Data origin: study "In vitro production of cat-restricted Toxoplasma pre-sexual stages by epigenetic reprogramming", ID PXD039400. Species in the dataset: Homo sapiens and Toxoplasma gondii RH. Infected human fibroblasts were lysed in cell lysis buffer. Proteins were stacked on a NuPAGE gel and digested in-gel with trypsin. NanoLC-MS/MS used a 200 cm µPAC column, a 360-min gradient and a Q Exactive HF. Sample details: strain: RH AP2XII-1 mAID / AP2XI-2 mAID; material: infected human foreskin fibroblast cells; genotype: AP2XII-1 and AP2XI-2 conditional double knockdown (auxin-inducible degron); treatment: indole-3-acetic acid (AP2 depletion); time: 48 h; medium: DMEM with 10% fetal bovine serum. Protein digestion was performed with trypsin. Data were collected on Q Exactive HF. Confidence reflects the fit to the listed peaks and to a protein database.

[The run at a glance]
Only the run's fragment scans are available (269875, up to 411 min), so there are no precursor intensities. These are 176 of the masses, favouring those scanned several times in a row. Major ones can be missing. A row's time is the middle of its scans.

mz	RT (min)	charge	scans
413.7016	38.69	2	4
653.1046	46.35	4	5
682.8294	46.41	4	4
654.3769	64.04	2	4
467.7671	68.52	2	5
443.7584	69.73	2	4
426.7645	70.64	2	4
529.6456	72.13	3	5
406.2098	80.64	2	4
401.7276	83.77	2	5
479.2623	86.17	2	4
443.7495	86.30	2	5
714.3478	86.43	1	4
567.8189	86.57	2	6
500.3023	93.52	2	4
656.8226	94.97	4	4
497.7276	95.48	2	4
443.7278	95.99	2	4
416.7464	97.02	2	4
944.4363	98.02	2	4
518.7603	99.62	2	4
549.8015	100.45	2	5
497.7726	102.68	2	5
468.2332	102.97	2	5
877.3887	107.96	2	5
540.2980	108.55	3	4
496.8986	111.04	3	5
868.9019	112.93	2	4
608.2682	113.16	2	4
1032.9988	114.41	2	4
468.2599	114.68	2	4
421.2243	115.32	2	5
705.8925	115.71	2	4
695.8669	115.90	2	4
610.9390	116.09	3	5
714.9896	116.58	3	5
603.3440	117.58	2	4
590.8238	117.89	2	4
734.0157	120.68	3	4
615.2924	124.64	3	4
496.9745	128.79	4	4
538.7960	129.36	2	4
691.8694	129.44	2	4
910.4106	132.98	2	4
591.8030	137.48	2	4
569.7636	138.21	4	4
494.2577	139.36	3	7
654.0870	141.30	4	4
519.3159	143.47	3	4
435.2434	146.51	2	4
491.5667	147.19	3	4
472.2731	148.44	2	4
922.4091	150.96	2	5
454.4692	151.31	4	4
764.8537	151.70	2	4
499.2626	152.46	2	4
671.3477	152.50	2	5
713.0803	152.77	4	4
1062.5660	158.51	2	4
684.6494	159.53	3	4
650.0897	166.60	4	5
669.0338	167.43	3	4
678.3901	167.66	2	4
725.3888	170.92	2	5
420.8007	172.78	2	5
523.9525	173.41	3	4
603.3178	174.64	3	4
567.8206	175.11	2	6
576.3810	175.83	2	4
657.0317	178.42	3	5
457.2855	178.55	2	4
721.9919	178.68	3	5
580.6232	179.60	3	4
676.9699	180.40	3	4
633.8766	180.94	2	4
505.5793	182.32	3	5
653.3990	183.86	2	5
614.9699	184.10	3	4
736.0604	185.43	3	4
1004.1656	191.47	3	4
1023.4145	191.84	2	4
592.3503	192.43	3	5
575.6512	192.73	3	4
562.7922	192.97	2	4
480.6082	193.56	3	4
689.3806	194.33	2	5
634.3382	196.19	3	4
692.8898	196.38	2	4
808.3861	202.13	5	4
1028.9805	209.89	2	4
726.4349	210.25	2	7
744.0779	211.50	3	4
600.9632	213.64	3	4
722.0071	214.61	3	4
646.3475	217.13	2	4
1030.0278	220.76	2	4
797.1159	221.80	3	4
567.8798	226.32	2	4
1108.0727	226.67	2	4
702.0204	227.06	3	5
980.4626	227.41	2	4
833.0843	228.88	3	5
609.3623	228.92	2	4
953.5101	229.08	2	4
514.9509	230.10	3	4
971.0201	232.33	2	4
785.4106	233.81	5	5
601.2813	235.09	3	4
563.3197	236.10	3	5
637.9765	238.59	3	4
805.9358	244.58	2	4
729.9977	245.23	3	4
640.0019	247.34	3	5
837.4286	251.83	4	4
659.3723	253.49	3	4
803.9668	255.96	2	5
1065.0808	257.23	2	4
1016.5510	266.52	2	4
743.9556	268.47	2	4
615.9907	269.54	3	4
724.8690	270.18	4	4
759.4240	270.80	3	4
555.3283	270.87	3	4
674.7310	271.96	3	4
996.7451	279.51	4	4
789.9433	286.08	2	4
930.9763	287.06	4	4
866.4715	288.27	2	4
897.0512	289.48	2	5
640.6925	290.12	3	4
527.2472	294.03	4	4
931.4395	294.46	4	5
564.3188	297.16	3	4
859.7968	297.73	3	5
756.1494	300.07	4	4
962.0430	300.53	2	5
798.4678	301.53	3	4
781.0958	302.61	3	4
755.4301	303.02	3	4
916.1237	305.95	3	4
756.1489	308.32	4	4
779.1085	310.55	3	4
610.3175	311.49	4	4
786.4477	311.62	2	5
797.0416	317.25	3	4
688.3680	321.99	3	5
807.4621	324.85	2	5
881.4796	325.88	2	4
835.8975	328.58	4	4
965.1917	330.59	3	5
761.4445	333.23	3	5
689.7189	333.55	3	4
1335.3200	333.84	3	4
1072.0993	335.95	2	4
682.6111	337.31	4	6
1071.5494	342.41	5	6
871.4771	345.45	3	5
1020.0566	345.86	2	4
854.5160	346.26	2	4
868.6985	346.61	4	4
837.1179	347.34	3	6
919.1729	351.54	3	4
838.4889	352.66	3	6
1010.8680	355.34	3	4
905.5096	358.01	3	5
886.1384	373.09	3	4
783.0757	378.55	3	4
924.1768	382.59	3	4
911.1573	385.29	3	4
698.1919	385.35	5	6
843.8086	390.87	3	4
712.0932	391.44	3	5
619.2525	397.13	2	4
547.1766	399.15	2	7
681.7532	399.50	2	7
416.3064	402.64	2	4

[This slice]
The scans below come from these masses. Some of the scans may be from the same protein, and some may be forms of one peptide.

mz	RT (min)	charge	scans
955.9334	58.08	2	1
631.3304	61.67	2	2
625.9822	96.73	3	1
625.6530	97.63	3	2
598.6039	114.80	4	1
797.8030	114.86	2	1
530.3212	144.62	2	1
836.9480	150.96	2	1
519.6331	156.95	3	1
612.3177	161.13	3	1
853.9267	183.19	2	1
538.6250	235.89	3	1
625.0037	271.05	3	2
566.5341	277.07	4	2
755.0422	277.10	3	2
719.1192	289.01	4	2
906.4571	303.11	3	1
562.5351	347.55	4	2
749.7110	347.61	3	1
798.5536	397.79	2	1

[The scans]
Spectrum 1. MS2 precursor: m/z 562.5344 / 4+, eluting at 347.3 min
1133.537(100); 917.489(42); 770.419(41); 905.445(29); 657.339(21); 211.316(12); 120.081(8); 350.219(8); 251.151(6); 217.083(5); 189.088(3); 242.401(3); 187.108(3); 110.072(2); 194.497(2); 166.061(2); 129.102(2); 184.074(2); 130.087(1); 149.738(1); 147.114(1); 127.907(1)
Interpreted peaks: {"147.11": "y1", "657.34": "y5", "770.42": "y6", "917.49": "y7", "251.15": "b2", "350.22": "b3", "129.10": "y1-H2O", "130.09": "y1-NH3", "187.11": "int. VS", "189.09": "int. TS", "217.08": "int. TD", "110.07": "immonium H", "120.08": "immonium F"}
Matches:
#1 IHVNTSFTDVSEFLEHLMK 0.90

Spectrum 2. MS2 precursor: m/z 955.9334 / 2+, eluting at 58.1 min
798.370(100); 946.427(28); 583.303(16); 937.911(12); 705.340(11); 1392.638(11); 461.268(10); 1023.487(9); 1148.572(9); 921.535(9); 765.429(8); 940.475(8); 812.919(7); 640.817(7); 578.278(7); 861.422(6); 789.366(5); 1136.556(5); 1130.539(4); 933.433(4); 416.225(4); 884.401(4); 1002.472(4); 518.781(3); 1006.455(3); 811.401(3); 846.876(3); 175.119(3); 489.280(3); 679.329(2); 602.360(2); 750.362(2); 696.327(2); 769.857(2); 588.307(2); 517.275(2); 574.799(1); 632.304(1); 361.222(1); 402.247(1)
Interpreted peaks: {"175.12": "y1", "361.22": "y3", "489.28": "y4", "602.36": "y5", "765.43": "y6", "921.54": "y7", "518.78": "y8²⁺", "583.30": "y9²⁺", "640.82": "y10²⁺", "705.34": "y11²⁺", "769.86": "y12²⁺", "798.37": "y13²⁺", "884.40": "y15²⁺", "1148.57": "y9-NH3", "632.30": "y10-NH3²⁺", "1392.64": "y11-NH3", "696.33": "y11-H2O²⁺", "789.37": "y13-H2O²⁺", "846.88": "y14-H2O²⁺", "946.43": "prec-H2O²⁺"}
Matches:
#1 AAGDGEEDEDRYLQSVR isolated at M+1 0.99

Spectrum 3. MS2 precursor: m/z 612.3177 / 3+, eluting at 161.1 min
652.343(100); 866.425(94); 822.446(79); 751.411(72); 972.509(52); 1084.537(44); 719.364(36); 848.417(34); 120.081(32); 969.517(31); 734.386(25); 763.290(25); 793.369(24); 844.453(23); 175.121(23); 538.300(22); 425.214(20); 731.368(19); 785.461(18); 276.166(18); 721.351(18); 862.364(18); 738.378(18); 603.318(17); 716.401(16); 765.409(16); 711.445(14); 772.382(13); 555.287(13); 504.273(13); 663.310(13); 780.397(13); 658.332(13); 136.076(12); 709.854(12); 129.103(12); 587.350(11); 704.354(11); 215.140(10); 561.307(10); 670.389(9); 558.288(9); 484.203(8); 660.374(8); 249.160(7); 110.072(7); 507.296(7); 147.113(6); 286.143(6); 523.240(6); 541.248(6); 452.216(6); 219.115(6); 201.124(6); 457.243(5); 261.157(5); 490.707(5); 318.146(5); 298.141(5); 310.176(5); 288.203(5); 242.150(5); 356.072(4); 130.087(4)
Interpreted peaks: {"175.12": "y1", "425.21": "y3", "538.30": "y4", "652.34": "y5", "751.41": "y6", "822.45": "y7", "969.52": "y8", "719.36": "b7", "866.43": "b8", "1084.54": "b10", "734.39": "y6-NH3", "848.42": "b8-H2O", "201.12": "int. LS", "219.12": "int. FA", "120.08": "immonium F", "136.08": "immonium Y"}
Matches:
#1 KLSESSSFFAVNLYSR 0.99

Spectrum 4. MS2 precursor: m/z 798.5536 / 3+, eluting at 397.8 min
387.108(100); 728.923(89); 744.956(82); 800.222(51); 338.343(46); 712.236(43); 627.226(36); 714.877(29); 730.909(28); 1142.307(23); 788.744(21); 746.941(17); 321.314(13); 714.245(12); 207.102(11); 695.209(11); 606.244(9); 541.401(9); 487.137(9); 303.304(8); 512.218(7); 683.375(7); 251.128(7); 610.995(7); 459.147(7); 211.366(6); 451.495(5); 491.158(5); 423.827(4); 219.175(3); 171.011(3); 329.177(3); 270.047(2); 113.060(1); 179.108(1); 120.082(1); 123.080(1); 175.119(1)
Interpreted peaks: -
Matches: no peptide assigned

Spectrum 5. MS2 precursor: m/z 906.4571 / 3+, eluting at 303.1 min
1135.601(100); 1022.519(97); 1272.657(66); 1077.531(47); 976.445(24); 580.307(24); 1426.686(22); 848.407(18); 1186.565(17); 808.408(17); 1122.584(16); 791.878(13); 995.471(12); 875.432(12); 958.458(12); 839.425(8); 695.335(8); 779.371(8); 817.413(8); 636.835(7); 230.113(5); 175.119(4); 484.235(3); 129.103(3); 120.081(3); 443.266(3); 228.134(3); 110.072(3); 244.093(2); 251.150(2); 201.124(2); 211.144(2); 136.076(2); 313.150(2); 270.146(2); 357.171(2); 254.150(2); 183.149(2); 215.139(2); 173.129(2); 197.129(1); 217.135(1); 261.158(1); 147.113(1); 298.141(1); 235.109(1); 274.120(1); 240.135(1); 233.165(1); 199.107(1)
Interpreted peaks: {"175.12": "y1", "580.31": "y4", "695.34": "y5", "808.41": "y6", "1022.52": "y8", "1135.60": "y9", "1272.66": "y10", "636.84": "y10²⁺", "976.45": "b9", "791.88": "b14²⁺", "848.41": "b15²⁺", "839.43": "b15-H2O²⁺", "228.13": "int. LN", "244.09": "int. NE", "251.15": "int. LH", "274.12": "int. C[+57.0215]L", "110.07": "immonium H", "136.08": "immonium Y"}
Matches:
#1 GSSDKEC[+57.0215]LVLNELHIDVLDYIER 0.90

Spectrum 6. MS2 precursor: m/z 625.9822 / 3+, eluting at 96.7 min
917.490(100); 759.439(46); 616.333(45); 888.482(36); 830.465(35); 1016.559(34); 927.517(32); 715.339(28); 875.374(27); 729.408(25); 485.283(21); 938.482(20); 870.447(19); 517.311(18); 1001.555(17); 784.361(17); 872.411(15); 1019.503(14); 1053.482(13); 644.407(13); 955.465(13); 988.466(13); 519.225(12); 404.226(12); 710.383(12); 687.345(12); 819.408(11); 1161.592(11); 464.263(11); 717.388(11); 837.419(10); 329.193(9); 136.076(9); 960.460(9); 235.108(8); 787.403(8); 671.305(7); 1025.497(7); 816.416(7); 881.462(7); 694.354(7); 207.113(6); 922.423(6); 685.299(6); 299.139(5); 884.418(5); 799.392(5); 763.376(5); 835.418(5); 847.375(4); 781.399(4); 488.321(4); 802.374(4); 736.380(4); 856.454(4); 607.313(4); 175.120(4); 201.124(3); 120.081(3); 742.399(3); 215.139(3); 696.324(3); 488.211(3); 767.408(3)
Interpreted peaks: {"175.12": "y1", "488.32": "y4", "644.41": "y6", "759.44": "y7", "888.48": "y8", "1161.59": "y10", "488.21": "b4", "715.34": "b6", "875.37": "b7", "687.35": "a6", "847.38": "a7"}
Matches:
#1 TRDDQVC[+57.0215]LEN[+0.9840]GVLTVR 0.99

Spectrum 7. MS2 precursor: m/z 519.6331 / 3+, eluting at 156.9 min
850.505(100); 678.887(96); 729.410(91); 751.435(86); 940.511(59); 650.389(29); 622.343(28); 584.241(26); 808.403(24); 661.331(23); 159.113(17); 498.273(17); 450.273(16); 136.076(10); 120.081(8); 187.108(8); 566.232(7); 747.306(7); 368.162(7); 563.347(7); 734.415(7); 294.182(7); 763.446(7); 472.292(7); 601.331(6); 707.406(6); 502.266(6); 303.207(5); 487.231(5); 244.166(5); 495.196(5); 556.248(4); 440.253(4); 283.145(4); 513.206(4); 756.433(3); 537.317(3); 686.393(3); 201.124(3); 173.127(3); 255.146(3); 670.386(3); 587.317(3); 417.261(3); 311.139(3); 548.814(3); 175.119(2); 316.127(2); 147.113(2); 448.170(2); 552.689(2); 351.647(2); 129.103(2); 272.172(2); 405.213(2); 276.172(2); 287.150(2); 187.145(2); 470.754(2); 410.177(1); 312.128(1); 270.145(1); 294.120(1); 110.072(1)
Interpreted peaks: {"175.12": "y1", "272.17": "y2", "472.29": "y4", "601.33": "y5", "940.51": "y8", "548.81": "y9²⁺", "622.34": "y10²⁺", "678.89": "y11²⁺", "729.41": "y12²⁺", "201.12": "b2", "255.15": "y2-NH3", "173.13": "a2", "417.26": "int. LFR", "120.08": "immonium F"}
Matches:
#1 VTLFRPLEESIPR 0.99
Likely co-fragmented peptide: SVVTSIFGVK (2+), giving y1 147.11, b2 187.11, y4 450.27, y6 650.39, b7 734.42, y7 751.44, y8 850.51

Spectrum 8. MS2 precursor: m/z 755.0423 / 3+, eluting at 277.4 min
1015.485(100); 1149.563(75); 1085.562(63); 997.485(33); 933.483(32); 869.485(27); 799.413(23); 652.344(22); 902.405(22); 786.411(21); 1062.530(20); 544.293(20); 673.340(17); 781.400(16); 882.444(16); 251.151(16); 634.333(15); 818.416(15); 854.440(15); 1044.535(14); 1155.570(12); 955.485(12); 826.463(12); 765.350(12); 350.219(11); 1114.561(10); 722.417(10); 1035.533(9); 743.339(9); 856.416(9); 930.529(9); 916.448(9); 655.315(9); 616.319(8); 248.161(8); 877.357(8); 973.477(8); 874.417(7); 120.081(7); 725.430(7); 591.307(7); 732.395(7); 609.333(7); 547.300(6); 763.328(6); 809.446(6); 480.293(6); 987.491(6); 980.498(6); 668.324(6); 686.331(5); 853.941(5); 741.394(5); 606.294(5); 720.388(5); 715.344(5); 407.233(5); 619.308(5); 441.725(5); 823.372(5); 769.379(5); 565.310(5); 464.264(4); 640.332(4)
Against scan 1, the neutral mass is about 16.00 Da heavier. The peaks in common include that scan's b2 and b3. Shifted by that mass: scan 1's y5 to 673.34, y6 to 786.41, y7 to 933.48.
Interpreted peaks: {"407.23": "y3", "544.29": "y4", "673.34": "y5", "786.41": "y6", "933.48": "y7", "1062.53": "y8", "1149.56": "y9", "251.15": "b2", "350.22": "b3", "464.26": "b4", "565.31": "b5", "652.34": "b6", "799.41": "b7", "1015.49": "b9", "1114.56": "b10", "480.29": "y4-CH4SO", "609.33": "y5-CH4SO", "722.42": "y6-CH4SO", "869.49": "y7-CH4SO", "1085.56": "y9-CH4SO", "547.30": "b5-H2O", "634.33": "b6-H2O", "781.40": "b7-H2O", "882.44": "b8-H2O", "441.73": "b8-H2O²⁺", "997.49": "b9-H2O", "987.49": "a9", "120.08": "immonium F"}
Matches:
#1 IHVNTSFTDVSEFLEHLM[+15.9949]K 0.98

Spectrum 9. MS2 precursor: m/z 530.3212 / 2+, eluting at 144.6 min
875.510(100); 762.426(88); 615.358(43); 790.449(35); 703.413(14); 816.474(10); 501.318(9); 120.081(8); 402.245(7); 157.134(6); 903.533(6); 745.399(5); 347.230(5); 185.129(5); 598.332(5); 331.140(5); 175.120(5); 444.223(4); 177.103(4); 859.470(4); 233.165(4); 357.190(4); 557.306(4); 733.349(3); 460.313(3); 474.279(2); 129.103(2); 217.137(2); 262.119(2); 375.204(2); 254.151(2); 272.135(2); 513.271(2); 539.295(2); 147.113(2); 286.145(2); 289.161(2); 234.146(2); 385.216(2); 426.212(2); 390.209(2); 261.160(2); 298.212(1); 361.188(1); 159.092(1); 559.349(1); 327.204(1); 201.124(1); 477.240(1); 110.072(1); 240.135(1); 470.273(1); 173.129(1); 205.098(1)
Interpreted peaks: {"175.12": "y1", "289.16": "y2", "402.25": "y3", "501.32": "y4", "615.36": "y5", "762.43": "y6", "875.51": "y7", "185.13": "b2", "298.21": "b3", "272.14": "y2-NH3", "385.22": "y3-NH3", "598.33": "y5-NH3", "745.40": "y6-NH3", "157.13": "a2", "233.17": "int. LF-CO", "261.16": "int. LF", "262.12": "int. FN", "327.20": "int. NVI", "361.19": "int. FNV", "375.20": "int. LFN", "120.08": "immonium F"}
Matches:
#1 AILFNVINR 0.99
Likely co-fragmented peptide: GTLSGWILSK (2+), giving y1 147.11, y2 234.15, y3 347.23, y4 460.31, y6 703.41, y7 790.45, y8 903.53

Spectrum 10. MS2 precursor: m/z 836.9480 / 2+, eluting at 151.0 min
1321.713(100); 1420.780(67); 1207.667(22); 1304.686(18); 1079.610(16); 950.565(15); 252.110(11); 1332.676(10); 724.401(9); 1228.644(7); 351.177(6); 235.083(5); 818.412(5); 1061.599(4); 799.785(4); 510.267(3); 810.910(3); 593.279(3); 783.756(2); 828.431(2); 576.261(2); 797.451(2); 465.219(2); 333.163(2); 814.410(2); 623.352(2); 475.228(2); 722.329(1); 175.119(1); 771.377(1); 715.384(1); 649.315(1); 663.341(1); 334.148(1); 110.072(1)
Interpreted peaks: -
Matches: none found

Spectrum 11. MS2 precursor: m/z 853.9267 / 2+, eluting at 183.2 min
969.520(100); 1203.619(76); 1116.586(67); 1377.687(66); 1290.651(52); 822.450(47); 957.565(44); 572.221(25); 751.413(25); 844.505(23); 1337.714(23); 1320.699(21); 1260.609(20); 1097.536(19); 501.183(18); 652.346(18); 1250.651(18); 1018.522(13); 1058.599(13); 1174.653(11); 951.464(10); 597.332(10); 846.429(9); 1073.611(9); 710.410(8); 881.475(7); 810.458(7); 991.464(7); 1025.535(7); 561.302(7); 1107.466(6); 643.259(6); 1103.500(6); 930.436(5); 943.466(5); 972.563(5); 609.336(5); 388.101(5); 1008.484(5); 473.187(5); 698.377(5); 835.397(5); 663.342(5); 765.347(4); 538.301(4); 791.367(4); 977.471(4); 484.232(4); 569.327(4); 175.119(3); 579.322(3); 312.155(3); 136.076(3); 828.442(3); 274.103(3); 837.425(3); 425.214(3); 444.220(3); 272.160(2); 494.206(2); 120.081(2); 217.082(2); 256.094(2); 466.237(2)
Compared with scan 3, this peptide measures about 128.09 Da lighter. The peaks in common include that scan's y1, y3, y4, y5, y6, y7 and y8.
Interpreted peaks: {"175.12": "y1", "425.21": "y3", "538.30": "y4", "652.35": "y5", "751.41": "y6", "822.45": "y7", "969.52": "y8", "1116.59": "y9", "1203.62": "y10", "1290.65": "y11", "1377.69": "y12", "312.16": "b3-H2O", "217.08": "int. SE", "120.08": "immonium F", "136.08": "immonium Y"}
Matches:
#1 LSESSSFFAVNLYSR 0.99

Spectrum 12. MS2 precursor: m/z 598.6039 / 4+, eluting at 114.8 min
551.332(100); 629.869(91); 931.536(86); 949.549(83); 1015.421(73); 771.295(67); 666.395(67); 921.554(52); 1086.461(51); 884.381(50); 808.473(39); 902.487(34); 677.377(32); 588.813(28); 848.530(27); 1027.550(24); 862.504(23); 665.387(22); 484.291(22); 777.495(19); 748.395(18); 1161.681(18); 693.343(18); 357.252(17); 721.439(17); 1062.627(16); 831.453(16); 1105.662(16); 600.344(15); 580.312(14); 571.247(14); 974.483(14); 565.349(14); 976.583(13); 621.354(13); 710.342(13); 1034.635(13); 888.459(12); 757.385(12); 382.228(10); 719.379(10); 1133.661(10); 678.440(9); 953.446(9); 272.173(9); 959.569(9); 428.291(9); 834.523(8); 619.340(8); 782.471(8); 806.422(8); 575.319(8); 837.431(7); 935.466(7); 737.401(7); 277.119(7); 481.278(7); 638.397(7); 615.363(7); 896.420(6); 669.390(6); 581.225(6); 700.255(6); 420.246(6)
Interpreted peaks: {"357.25": "y3", "428.29": "y4", "565.35": "y5", "678.44": "y6", "777.50": "y7", "848.53": "y8", "976.58": "y9", "1161.68": "y11", "629.87": "y12²⁺", "420.25": "y12³⁺", "665.39": "y13²⁺", "666.40": "b6", "382.23": "b7²⁺", "862.50": "b8", "949.55": "b9", "1062.63": "b10", "1133.66": "b11", "959.57": "y9-NH3", "621.35": "y12-NH3²⁺", "481.28": "b4-NH3", "931.54": "b9-H2O", "638.40": "a6", "834.52": "a8", "921.55": "a9", "1034.64": "a10"}
Matches:
#1 LVERPAPVSLAPGQQAVLHAPIK 0.99

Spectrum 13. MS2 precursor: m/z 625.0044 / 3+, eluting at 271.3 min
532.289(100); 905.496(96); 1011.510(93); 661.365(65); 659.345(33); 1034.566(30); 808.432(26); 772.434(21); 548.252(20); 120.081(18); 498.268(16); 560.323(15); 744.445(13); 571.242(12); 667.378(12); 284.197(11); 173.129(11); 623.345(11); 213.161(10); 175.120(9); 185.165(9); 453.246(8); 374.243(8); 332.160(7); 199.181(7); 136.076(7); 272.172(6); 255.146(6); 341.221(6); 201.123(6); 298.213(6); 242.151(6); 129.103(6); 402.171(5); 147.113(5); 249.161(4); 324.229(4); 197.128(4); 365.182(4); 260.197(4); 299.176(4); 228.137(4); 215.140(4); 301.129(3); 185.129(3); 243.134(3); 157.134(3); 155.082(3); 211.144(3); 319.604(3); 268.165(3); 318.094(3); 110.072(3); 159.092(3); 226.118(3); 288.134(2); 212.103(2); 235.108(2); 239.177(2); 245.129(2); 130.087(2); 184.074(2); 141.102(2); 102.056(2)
Interpreted peaks: {"147.11": "y1", "260.20": "y2", "374.24": "y3", "560.32": "y4", "661.37": "y5", "808.43": "y6", "905.50": "y7", "453.25": "y7²⁺", "213.16": "b2", "284.20": "b3", "129.10": "y1-H2O", "130.09": "y1-NH3", "185.17": "a2", "242.15": "int. ALG", "268.17": "int. LGP", "298.21": "int. LAL", "318.09": "int. SDD", "120.08": "immonium F", "159.09": "immonium W"}
Matches:
#1 VLALGPVSDDPFTWNLK isolated at M+1 0.99

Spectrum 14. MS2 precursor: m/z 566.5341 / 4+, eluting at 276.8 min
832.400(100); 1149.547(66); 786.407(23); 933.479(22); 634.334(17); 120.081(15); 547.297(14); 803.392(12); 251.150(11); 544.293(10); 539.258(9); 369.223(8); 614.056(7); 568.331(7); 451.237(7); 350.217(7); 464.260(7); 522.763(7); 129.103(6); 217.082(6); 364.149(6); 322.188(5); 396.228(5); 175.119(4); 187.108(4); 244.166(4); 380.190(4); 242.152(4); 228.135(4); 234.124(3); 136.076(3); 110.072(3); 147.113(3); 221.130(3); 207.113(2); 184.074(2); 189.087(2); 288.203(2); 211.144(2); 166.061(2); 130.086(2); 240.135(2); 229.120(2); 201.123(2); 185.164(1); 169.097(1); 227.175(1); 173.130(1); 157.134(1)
The same neutral mass as scan 8, at another charge. Shared peaks include scan 8's b2, b3, b4, y4, y6, y7 and y9.
Interpreted peaks: {"147.11": "y1", "544.29": "y4", "786.41": "y6", "933.48": "y7", "1149.55": "y9", "251.15": "b2", "350.22": "b3", "464.26": "b4", "129.10": "y1-H2O", "130.09": "y1-NH3", "522.76": "y8-H2O²⁺", "547.30": "b5-H2O", "634.33": "b6-H2O", "169.10": "int. VS-H2O", "187.11": "int. VS", "189.09": "int. TS", "217.08": "int. TD", "364.15": "int. FTD", "380.19": "int. LEH", "110.07": "immonium H", "120.08": "immonium F"}
Matches:
#1 IHVNTSFTDVSEFLEHLM[+15.9949]K 0.90

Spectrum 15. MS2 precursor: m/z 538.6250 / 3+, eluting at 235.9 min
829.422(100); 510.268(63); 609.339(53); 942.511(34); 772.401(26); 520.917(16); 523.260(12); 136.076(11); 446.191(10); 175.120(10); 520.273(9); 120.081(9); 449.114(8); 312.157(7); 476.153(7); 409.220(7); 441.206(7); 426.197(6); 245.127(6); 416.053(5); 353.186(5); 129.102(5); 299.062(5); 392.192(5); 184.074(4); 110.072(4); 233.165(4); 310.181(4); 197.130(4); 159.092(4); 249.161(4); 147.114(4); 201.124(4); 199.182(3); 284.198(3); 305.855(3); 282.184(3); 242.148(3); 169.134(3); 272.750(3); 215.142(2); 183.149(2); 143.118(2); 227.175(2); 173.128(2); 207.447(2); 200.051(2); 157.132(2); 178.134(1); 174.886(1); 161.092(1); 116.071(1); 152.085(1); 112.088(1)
Interpreted peaks: {"175.12": "y1", "409.22": "y3", "510.27": "y4", "609.34": "y5", "772.40": "y6", "829.42": "y7", "942.51": "y8", "446.19": "b5", "245.13": "y2-NH3", "392.19": "y3-NH3", "161.09": "a2", "173.13": "int. VT-CO", "199.18": "int. II-CO", "201.12": "int. VT", "227.18": "int. II", "284.20": "int. GII", "112.09": "immonium R-NH3", "120.08": "immonium F", "136.08": "immonium Y"}
Matches:
#1 STEAGIILGYVTFSR 0.99

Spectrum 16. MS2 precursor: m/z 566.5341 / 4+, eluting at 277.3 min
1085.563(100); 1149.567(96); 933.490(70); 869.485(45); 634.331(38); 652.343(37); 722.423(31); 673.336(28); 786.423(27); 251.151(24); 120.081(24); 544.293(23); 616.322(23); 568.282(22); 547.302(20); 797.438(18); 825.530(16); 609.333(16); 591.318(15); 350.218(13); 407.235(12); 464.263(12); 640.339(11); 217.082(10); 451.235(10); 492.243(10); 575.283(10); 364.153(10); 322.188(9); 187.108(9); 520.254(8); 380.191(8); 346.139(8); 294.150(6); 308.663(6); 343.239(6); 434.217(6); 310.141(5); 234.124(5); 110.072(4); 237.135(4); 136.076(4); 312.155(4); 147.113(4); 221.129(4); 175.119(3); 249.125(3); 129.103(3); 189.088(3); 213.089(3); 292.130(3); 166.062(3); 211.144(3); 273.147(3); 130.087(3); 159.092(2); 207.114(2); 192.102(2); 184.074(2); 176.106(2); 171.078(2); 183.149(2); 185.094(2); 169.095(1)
The same precursor as scan 14 and at about the same time. Recurring here: that scan's b2, b3, b4, y1, y4, y6, y7 and y9.
Interpreted peaks: {"147.11": "y1", "294.15": "y2", "407.24": "y3", "544.29": "y4", "673.34": "y5", "786.42": "y6", "933.49": "y7", "1149.57": "y9", "575.28": "y9²⁺", "251.15": "b2", "350.22": "b3", "464.26": "b4", "652.34": "b6", "129.10": "y1-H2O", "130.09": "y1-NH3", "722.42": "y6-CH4SO", "1085.56": "y9-CH4SO", "547.30": "b5-H2O", "634.33": "b6-H2O", "171.08": "int. TS-H2O", "187.11": "int. VS", "189.09": "int. TS", "217.08": "int. TD", "221.13": "int. FT-CO", "237.14": "int. HV", "249.13": "int. FT", "346.14": "int. FTD-H2O", "364.15": "int. FTD", "110.07": "immonium H", "120.08": "immonium F"}
Matches:
#1 IHVNTSFTDVSEFLEHLM[+15.9949]K 0.99

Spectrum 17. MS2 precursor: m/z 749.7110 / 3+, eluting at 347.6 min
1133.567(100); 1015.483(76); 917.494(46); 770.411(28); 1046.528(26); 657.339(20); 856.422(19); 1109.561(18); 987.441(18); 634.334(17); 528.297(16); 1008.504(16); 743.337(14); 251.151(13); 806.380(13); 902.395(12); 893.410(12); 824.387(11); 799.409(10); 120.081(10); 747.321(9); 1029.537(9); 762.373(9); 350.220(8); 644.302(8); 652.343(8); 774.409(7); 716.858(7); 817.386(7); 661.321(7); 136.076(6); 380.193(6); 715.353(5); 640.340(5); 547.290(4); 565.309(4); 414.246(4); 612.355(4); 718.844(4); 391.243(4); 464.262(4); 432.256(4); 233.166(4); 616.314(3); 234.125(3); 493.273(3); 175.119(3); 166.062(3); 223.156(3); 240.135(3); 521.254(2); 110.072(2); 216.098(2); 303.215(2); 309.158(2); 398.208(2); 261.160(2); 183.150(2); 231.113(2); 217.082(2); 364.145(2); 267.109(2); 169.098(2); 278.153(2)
Same neutral mass as scan 1, in a different charge state and at about the same time. Shared peaks include that scan's b2, b3, y5 and y7.
Interpreted peaks: {"278.15": "y2", "391.24": "y3", "528.30": "y4", "657.34": "y5", "917.49": "y7", "1046.53": "y8", "1133.57": "y9", "251.15": "b2", "350.22": "b3", "464.26": "b4", "565.31": "b5", "652.34": "b6", "799.41": "b7", "1015.48": "b9", "634.33": "b6-H2O", "223.16": "a2", "216.10": "int. NT", "217.08": "int. TD", "233.17": "int. FL-CO", "261.16": "int. FL", "267.11": "int. EH", "380.19": "int. LEH", "110.07": "immonium H", "120.08": "immonium F"}
Matches:
#1 IHVNTSFTDVSEFLEHLMK 0.99

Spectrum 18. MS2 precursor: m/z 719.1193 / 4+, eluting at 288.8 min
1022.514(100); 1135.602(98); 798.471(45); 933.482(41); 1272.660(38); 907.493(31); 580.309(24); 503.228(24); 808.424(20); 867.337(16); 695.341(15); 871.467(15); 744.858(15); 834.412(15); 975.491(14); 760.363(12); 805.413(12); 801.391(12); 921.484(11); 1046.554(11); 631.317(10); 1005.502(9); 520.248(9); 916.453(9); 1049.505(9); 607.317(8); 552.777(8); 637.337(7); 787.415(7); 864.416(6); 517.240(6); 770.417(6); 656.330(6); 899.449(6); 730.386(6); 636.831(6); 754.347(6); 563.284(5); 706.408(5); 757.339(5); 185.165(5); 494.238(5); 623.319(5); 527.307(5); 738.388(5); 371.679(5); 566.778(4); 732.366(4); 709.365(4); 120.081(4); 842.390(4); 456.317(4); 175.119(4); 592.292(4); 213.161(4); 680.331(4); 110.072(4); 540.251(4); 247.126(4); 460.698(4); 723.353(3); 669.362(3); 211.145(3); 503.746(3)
Compared with scan 5, this peptide measures about 156.10 Da heavier. The peaks in common include that scan's y1, y4, y5, y6, y8, y9, y10 and y10²⁺.
Interpreted peaks: {"175.12": "y1", "580.31": "y4", "695.34": "y5", "808.42": "y6", "907.49": "y7", "1022.51": "y8", "1135.60": "y9", "1272.66": "y10", "636.83": "y10²⁺", "871.47": "y14²⁺", "503.23": "b5", "631.32": "b6", "760.36": "b7", "460.70": "b8²⁺", "517.24": "b9²⁺", "566.78": "b10²⁺", "623.32": "b11²⁺", "680.33": "b12²⁺", "744.86": "b13²⁺", "801.39": "b14²⁺", "656.33": "b17³⁺", "563.28": "y4-NH3", "1005.50": "y8-NH3", "371.68": "b7-H2O²⁺", "975.49": "b17-NH3²⁺", "732.37": "a7", "185.17": "int. LV-CO", "213.16": "int. LV", "494.24": "int. NELH", "110.07": "immonium H", "637.34": "y10²⁺ isotope"}
Matches:
#1 RGSSDKEC[+57.0215]LVLNELHIDVLDYIER 0.99

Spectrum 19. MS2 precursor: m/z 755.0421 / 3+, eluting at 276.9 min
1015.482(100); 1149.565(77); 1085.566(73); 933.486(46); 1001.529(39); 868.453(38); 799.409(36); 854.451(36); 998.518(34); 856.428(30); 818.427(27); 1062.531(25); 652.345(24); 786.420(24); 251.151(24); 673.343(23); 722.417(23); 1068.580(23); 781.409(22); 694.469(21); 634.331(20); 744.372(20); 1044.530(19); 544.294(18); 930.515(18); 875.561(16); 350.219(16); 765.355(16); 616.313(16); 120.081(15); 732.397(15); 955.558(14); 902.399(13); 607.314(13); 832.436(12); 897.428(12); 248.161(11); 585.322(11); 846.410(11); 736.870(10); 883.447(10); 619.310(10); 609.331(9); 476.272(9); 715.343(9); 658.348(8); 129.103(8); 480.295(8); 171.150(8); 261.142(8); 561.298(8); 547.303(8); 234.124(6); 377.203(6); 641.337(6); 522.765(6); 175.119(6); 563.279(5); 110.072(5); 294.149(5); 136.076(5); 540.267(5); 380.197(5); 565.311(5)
The same precursor as scan 8. Shared peaks include that scan's b6, b7, b9, y4, y6, y7, y8 and y9.
Interpreted peaks: {"294.15": "y2", "544.29": "y4", "786.42": "y6", "933.49": "y7", "1062.53": "y8", "1149.57": "y9", "251.15": "b2", "350.22": "b3", "565.31": "b5", "652.35": "b6", "799.41": "b7", "1015.48": "b9", "129.10": "y1-H2O", "480.30": "y4-CH4SO", "722.42": "y6-CH4SO", "1044.53": "y8-H2O", "522.77": "y8-H2O²⁺", "1085.57": "y9-CH4SO", "547.30": "b5-H2O", "634.33": "b6-H2O", "781.41": "b7-H2O", "380.20": "int. LEH", "110.07": "immonium H", "120.08": "immonium F"}
Matches:
#1 IHVNTSFTDVSEFLEHLM[+15.9949]K 0.99

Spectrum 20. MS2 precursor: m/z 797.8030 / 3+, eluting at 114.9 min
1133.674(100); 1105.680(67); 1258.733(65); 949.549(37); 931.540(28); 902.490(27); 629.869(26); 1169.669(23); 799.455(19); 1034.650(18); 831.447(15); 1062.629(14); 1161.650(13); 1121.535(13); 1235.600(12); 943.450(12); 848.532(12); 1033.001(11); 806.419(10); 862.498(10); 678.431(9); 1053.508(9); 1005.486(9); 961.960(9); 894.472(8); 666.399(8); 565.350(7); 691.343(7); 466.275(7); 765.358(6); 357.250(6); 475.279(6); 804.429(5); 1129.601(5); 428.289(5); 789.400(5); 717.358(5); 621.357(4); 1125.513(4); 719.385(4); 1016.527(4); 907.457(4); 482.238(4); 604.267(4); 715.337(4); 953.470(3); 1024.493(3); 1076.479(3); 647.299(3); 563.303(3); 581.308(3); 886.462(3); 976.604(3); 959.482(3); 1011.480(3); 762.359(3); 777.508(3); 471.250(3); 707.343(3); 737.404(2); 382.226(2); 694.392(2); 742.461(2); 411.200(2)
Same neutral mass as scan 12, in a different charge state and at about the same time. The peaks in common include that scan's y3, y4, y5, y6, y7, y8, y9 and y12²⁺.
Interpreted peaks: {"357.25": "y3", "428.29": "y4", "565.35": "y5", "678.43": "y6", "777.51": "y7", "848.53": "y8", "976.60": "y9", "1258.73": "y12", "629.87": "y12²⁺", "666.40": "b6", "382.23": "b7²⁺", "949.55": "b9", "475.28": "b9²⁺", "1062.63": "b10", "1133.67": "b11", "621.36": "y12-NH3²⁺", "931.54": "b9-H2O", "466.28": "b9-H2O²⁺", "1105.68": "a11", "411.20": "int. PGQQ", "482.24": "int. PGQQA", "581.31": "int. PGQQAV"}
Matches:
#1 LVERPAPVSLAPGQQAVLHAPIK 0.99

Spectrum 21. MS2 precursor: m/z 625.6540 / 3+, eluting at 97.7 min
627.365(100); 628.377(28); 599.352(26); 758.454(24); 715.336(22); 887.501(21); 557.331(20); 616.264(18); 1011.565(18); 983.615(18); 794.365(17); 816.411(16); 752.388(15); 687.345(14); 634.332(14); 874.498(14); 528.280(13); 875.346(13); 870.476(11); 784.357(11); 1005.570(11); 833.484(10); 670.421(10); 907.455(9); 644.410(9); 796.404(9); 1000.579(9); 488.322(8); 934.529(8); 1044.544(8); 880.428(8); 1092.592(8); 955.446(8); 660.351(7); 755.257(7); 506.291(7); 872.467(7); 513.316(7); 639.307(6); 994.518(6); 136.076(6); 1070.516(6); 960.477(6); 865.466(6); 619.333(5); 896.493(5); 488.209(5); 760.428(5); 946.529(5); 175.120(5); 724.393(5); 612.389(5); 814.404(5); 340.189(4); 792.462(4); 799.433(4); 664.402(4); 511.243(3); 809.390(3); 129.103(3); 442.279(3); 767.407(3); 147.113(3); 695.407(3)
Against scan 6, this peptide measures about 0.98 Da lighter. Recurring here: scan 6's b4, b6, y1, y4 and y6. Moved by the same mass: that scan's y7 to 758.45, y8 to 887.50.
Interpreted peaks: {"175.12": "y1", "488.32": "y4", "644.41": "y6", "758.45": "y7", "887.50": "y8", "1000.58": "y9", "809.39": "y14²⁺", "488.21": "b4", "616.26": "b5", "715.34": "b6", "870.48": "y8-NH3", "687.35": "a6"}
Matches:
#1 TRDDQVC[+57.0215]LENGVLTVR 0.99

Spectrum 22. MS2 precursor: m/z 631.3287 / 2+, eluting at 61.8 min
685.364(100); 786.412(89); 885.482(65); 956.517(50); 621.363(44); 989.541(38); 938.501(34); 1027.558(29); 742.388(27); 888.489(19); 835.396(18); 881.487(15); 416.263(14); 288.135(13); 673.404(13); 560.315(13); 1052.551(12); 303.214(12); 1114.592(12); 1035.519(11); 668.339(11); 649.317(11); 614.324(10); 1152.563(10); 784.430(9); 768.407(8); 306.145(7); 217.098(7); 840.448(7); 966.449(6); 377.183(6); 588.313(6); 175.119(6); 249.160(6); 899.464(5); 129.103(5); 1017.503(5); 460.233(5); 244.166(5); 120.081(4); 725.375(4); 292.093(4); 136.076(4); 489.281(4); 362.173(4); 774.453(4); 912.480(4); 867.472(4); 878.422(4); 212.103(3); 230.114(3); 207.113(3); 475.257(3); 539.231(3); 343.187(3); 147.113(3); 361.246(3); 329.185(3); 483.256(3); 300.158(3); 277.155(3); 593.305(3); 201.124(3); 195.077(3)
Interpreted peaks: {"175.12": "y1", "416.26": "y3", "588.31": "y5", "685.36": "y6", "343.19": "y6²⁺", "786.41": "y7", "885.48": "y8", "956.52": "y9", "1027.56": "y10", "1114.59": "y11", "306.15": "b3", "377.18": "b4", "668.34": "y6-NH3", "768.41": "y7-H2O", "867.47": "y8-H2O", "938.50": "y9-H2O", "217.10": "b2-H2O", "288.14": "b3-H2O", "207.11": "a2", "201.12": "int. VT", "212.10": "int. SAA-H2O", "230.11": "int. SAA", "329.19": "int. SAAV", "120.08": "immonium F"}
Matches:
#1 FSAAVTPGDQLR 0.90

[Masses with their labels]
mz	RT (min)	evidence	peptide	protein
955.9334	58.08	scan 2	AAGDGEEDEDRYLQSVR isolated at M+1	Coatomer subunit beta (Q9U4N3)
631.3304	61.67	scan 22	FSAAVTPGDQLR	MaoC family domain-containing protein (B6KJ35)
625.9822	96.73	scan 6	TRDDQVC[+57.0215]LEN[+0.9840]GVLTVR	MaoC family domain-containing protein (B6KJ35)
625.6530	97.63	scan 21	TRDDQVC[+57.0215]LENGVLTVR	MaoC family domain-containing protein (B6KJ35)
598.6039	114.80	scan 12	LVERPAPVSLAPGQQAVLHAPIK	Coatomer subunit beta (Q9U4N3)
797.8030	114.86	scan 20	LVERPAPVSLAPGQQAVLHAPIK	Coatomer subunit beta (Q9U4N3)
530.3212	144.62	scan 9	AILFNVINR	MaoC family domain-containing protein (B6KJ35)
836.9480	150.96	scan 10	not assigned	-
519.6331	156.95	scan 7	VTLFRPLEESIPR	MaoC family domain-containing protein (B6KJ35)
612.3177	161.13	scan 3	KLSESSSFFAVNLYSR	Coatomer subunit beta (Q9U4N3)
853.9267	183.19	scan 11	LSESSSFFAVNLYSR	Coatomer subunit beta (Q9U4N3)
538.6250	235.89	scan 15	STEAGIILGYVTFSR	Coatomer subunit beta (Q9U4N3)
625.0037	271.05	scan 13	VLALGPVSDDPFTWNLK isolated at M+1	Coatomer subunit beta (Q9U4N3)
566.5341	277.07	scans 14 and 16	IHVNTSFTDVSEFLEHLM[+15.9949]K	Coatomer subunit beta (Q9U4N3)
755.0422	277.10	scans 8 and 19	IHVNTSFTDVSEFLEHLM[+15.9949]K	Coatomer subunit beta (Q9U4N3)
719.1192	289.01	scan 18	RGSSDKEC[+57.0215]LVLNELHIDVLDYIER	Coatomer subunit beta (Q9U4N3)
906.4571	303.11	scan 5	GSSDKEC[+57.0215]LVLNELHIDVLDYIER	Coatomer subunit beta (Q9U4N3)
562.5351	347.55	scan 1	IHVNTSFTDVSEFLEHLMK	Coatomer subunit beta (Q9U4N3)
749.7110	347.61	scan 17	IHVNTSFTDVSEFLEHLMK	Coatomer subunit beta (Q9U4N3)
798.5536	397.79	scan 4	not assigned	-

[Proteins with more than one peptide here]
- Scans 1, 2, 3, 5, 8, 11, 12, 13, 14, 15, 16, 17, 18, 19 and 20: 9 peptides of Coatomer subunit beta (Q9U4N3, Toxoplasma gondii). These scans cover residues 706-722, 878-900, 903-941, 962-980, 1014-1030 and 1037-1052 of its 1103 residues.
- Scans 6, 7, 9, 21 and 22: 4 peptides of MaoC family domain-containing protein (BN1205_026360, B6KJ35, Toxoplasma gondii). These scans cover residues 99-111, 263-274 and 291-315 of its 324 residues.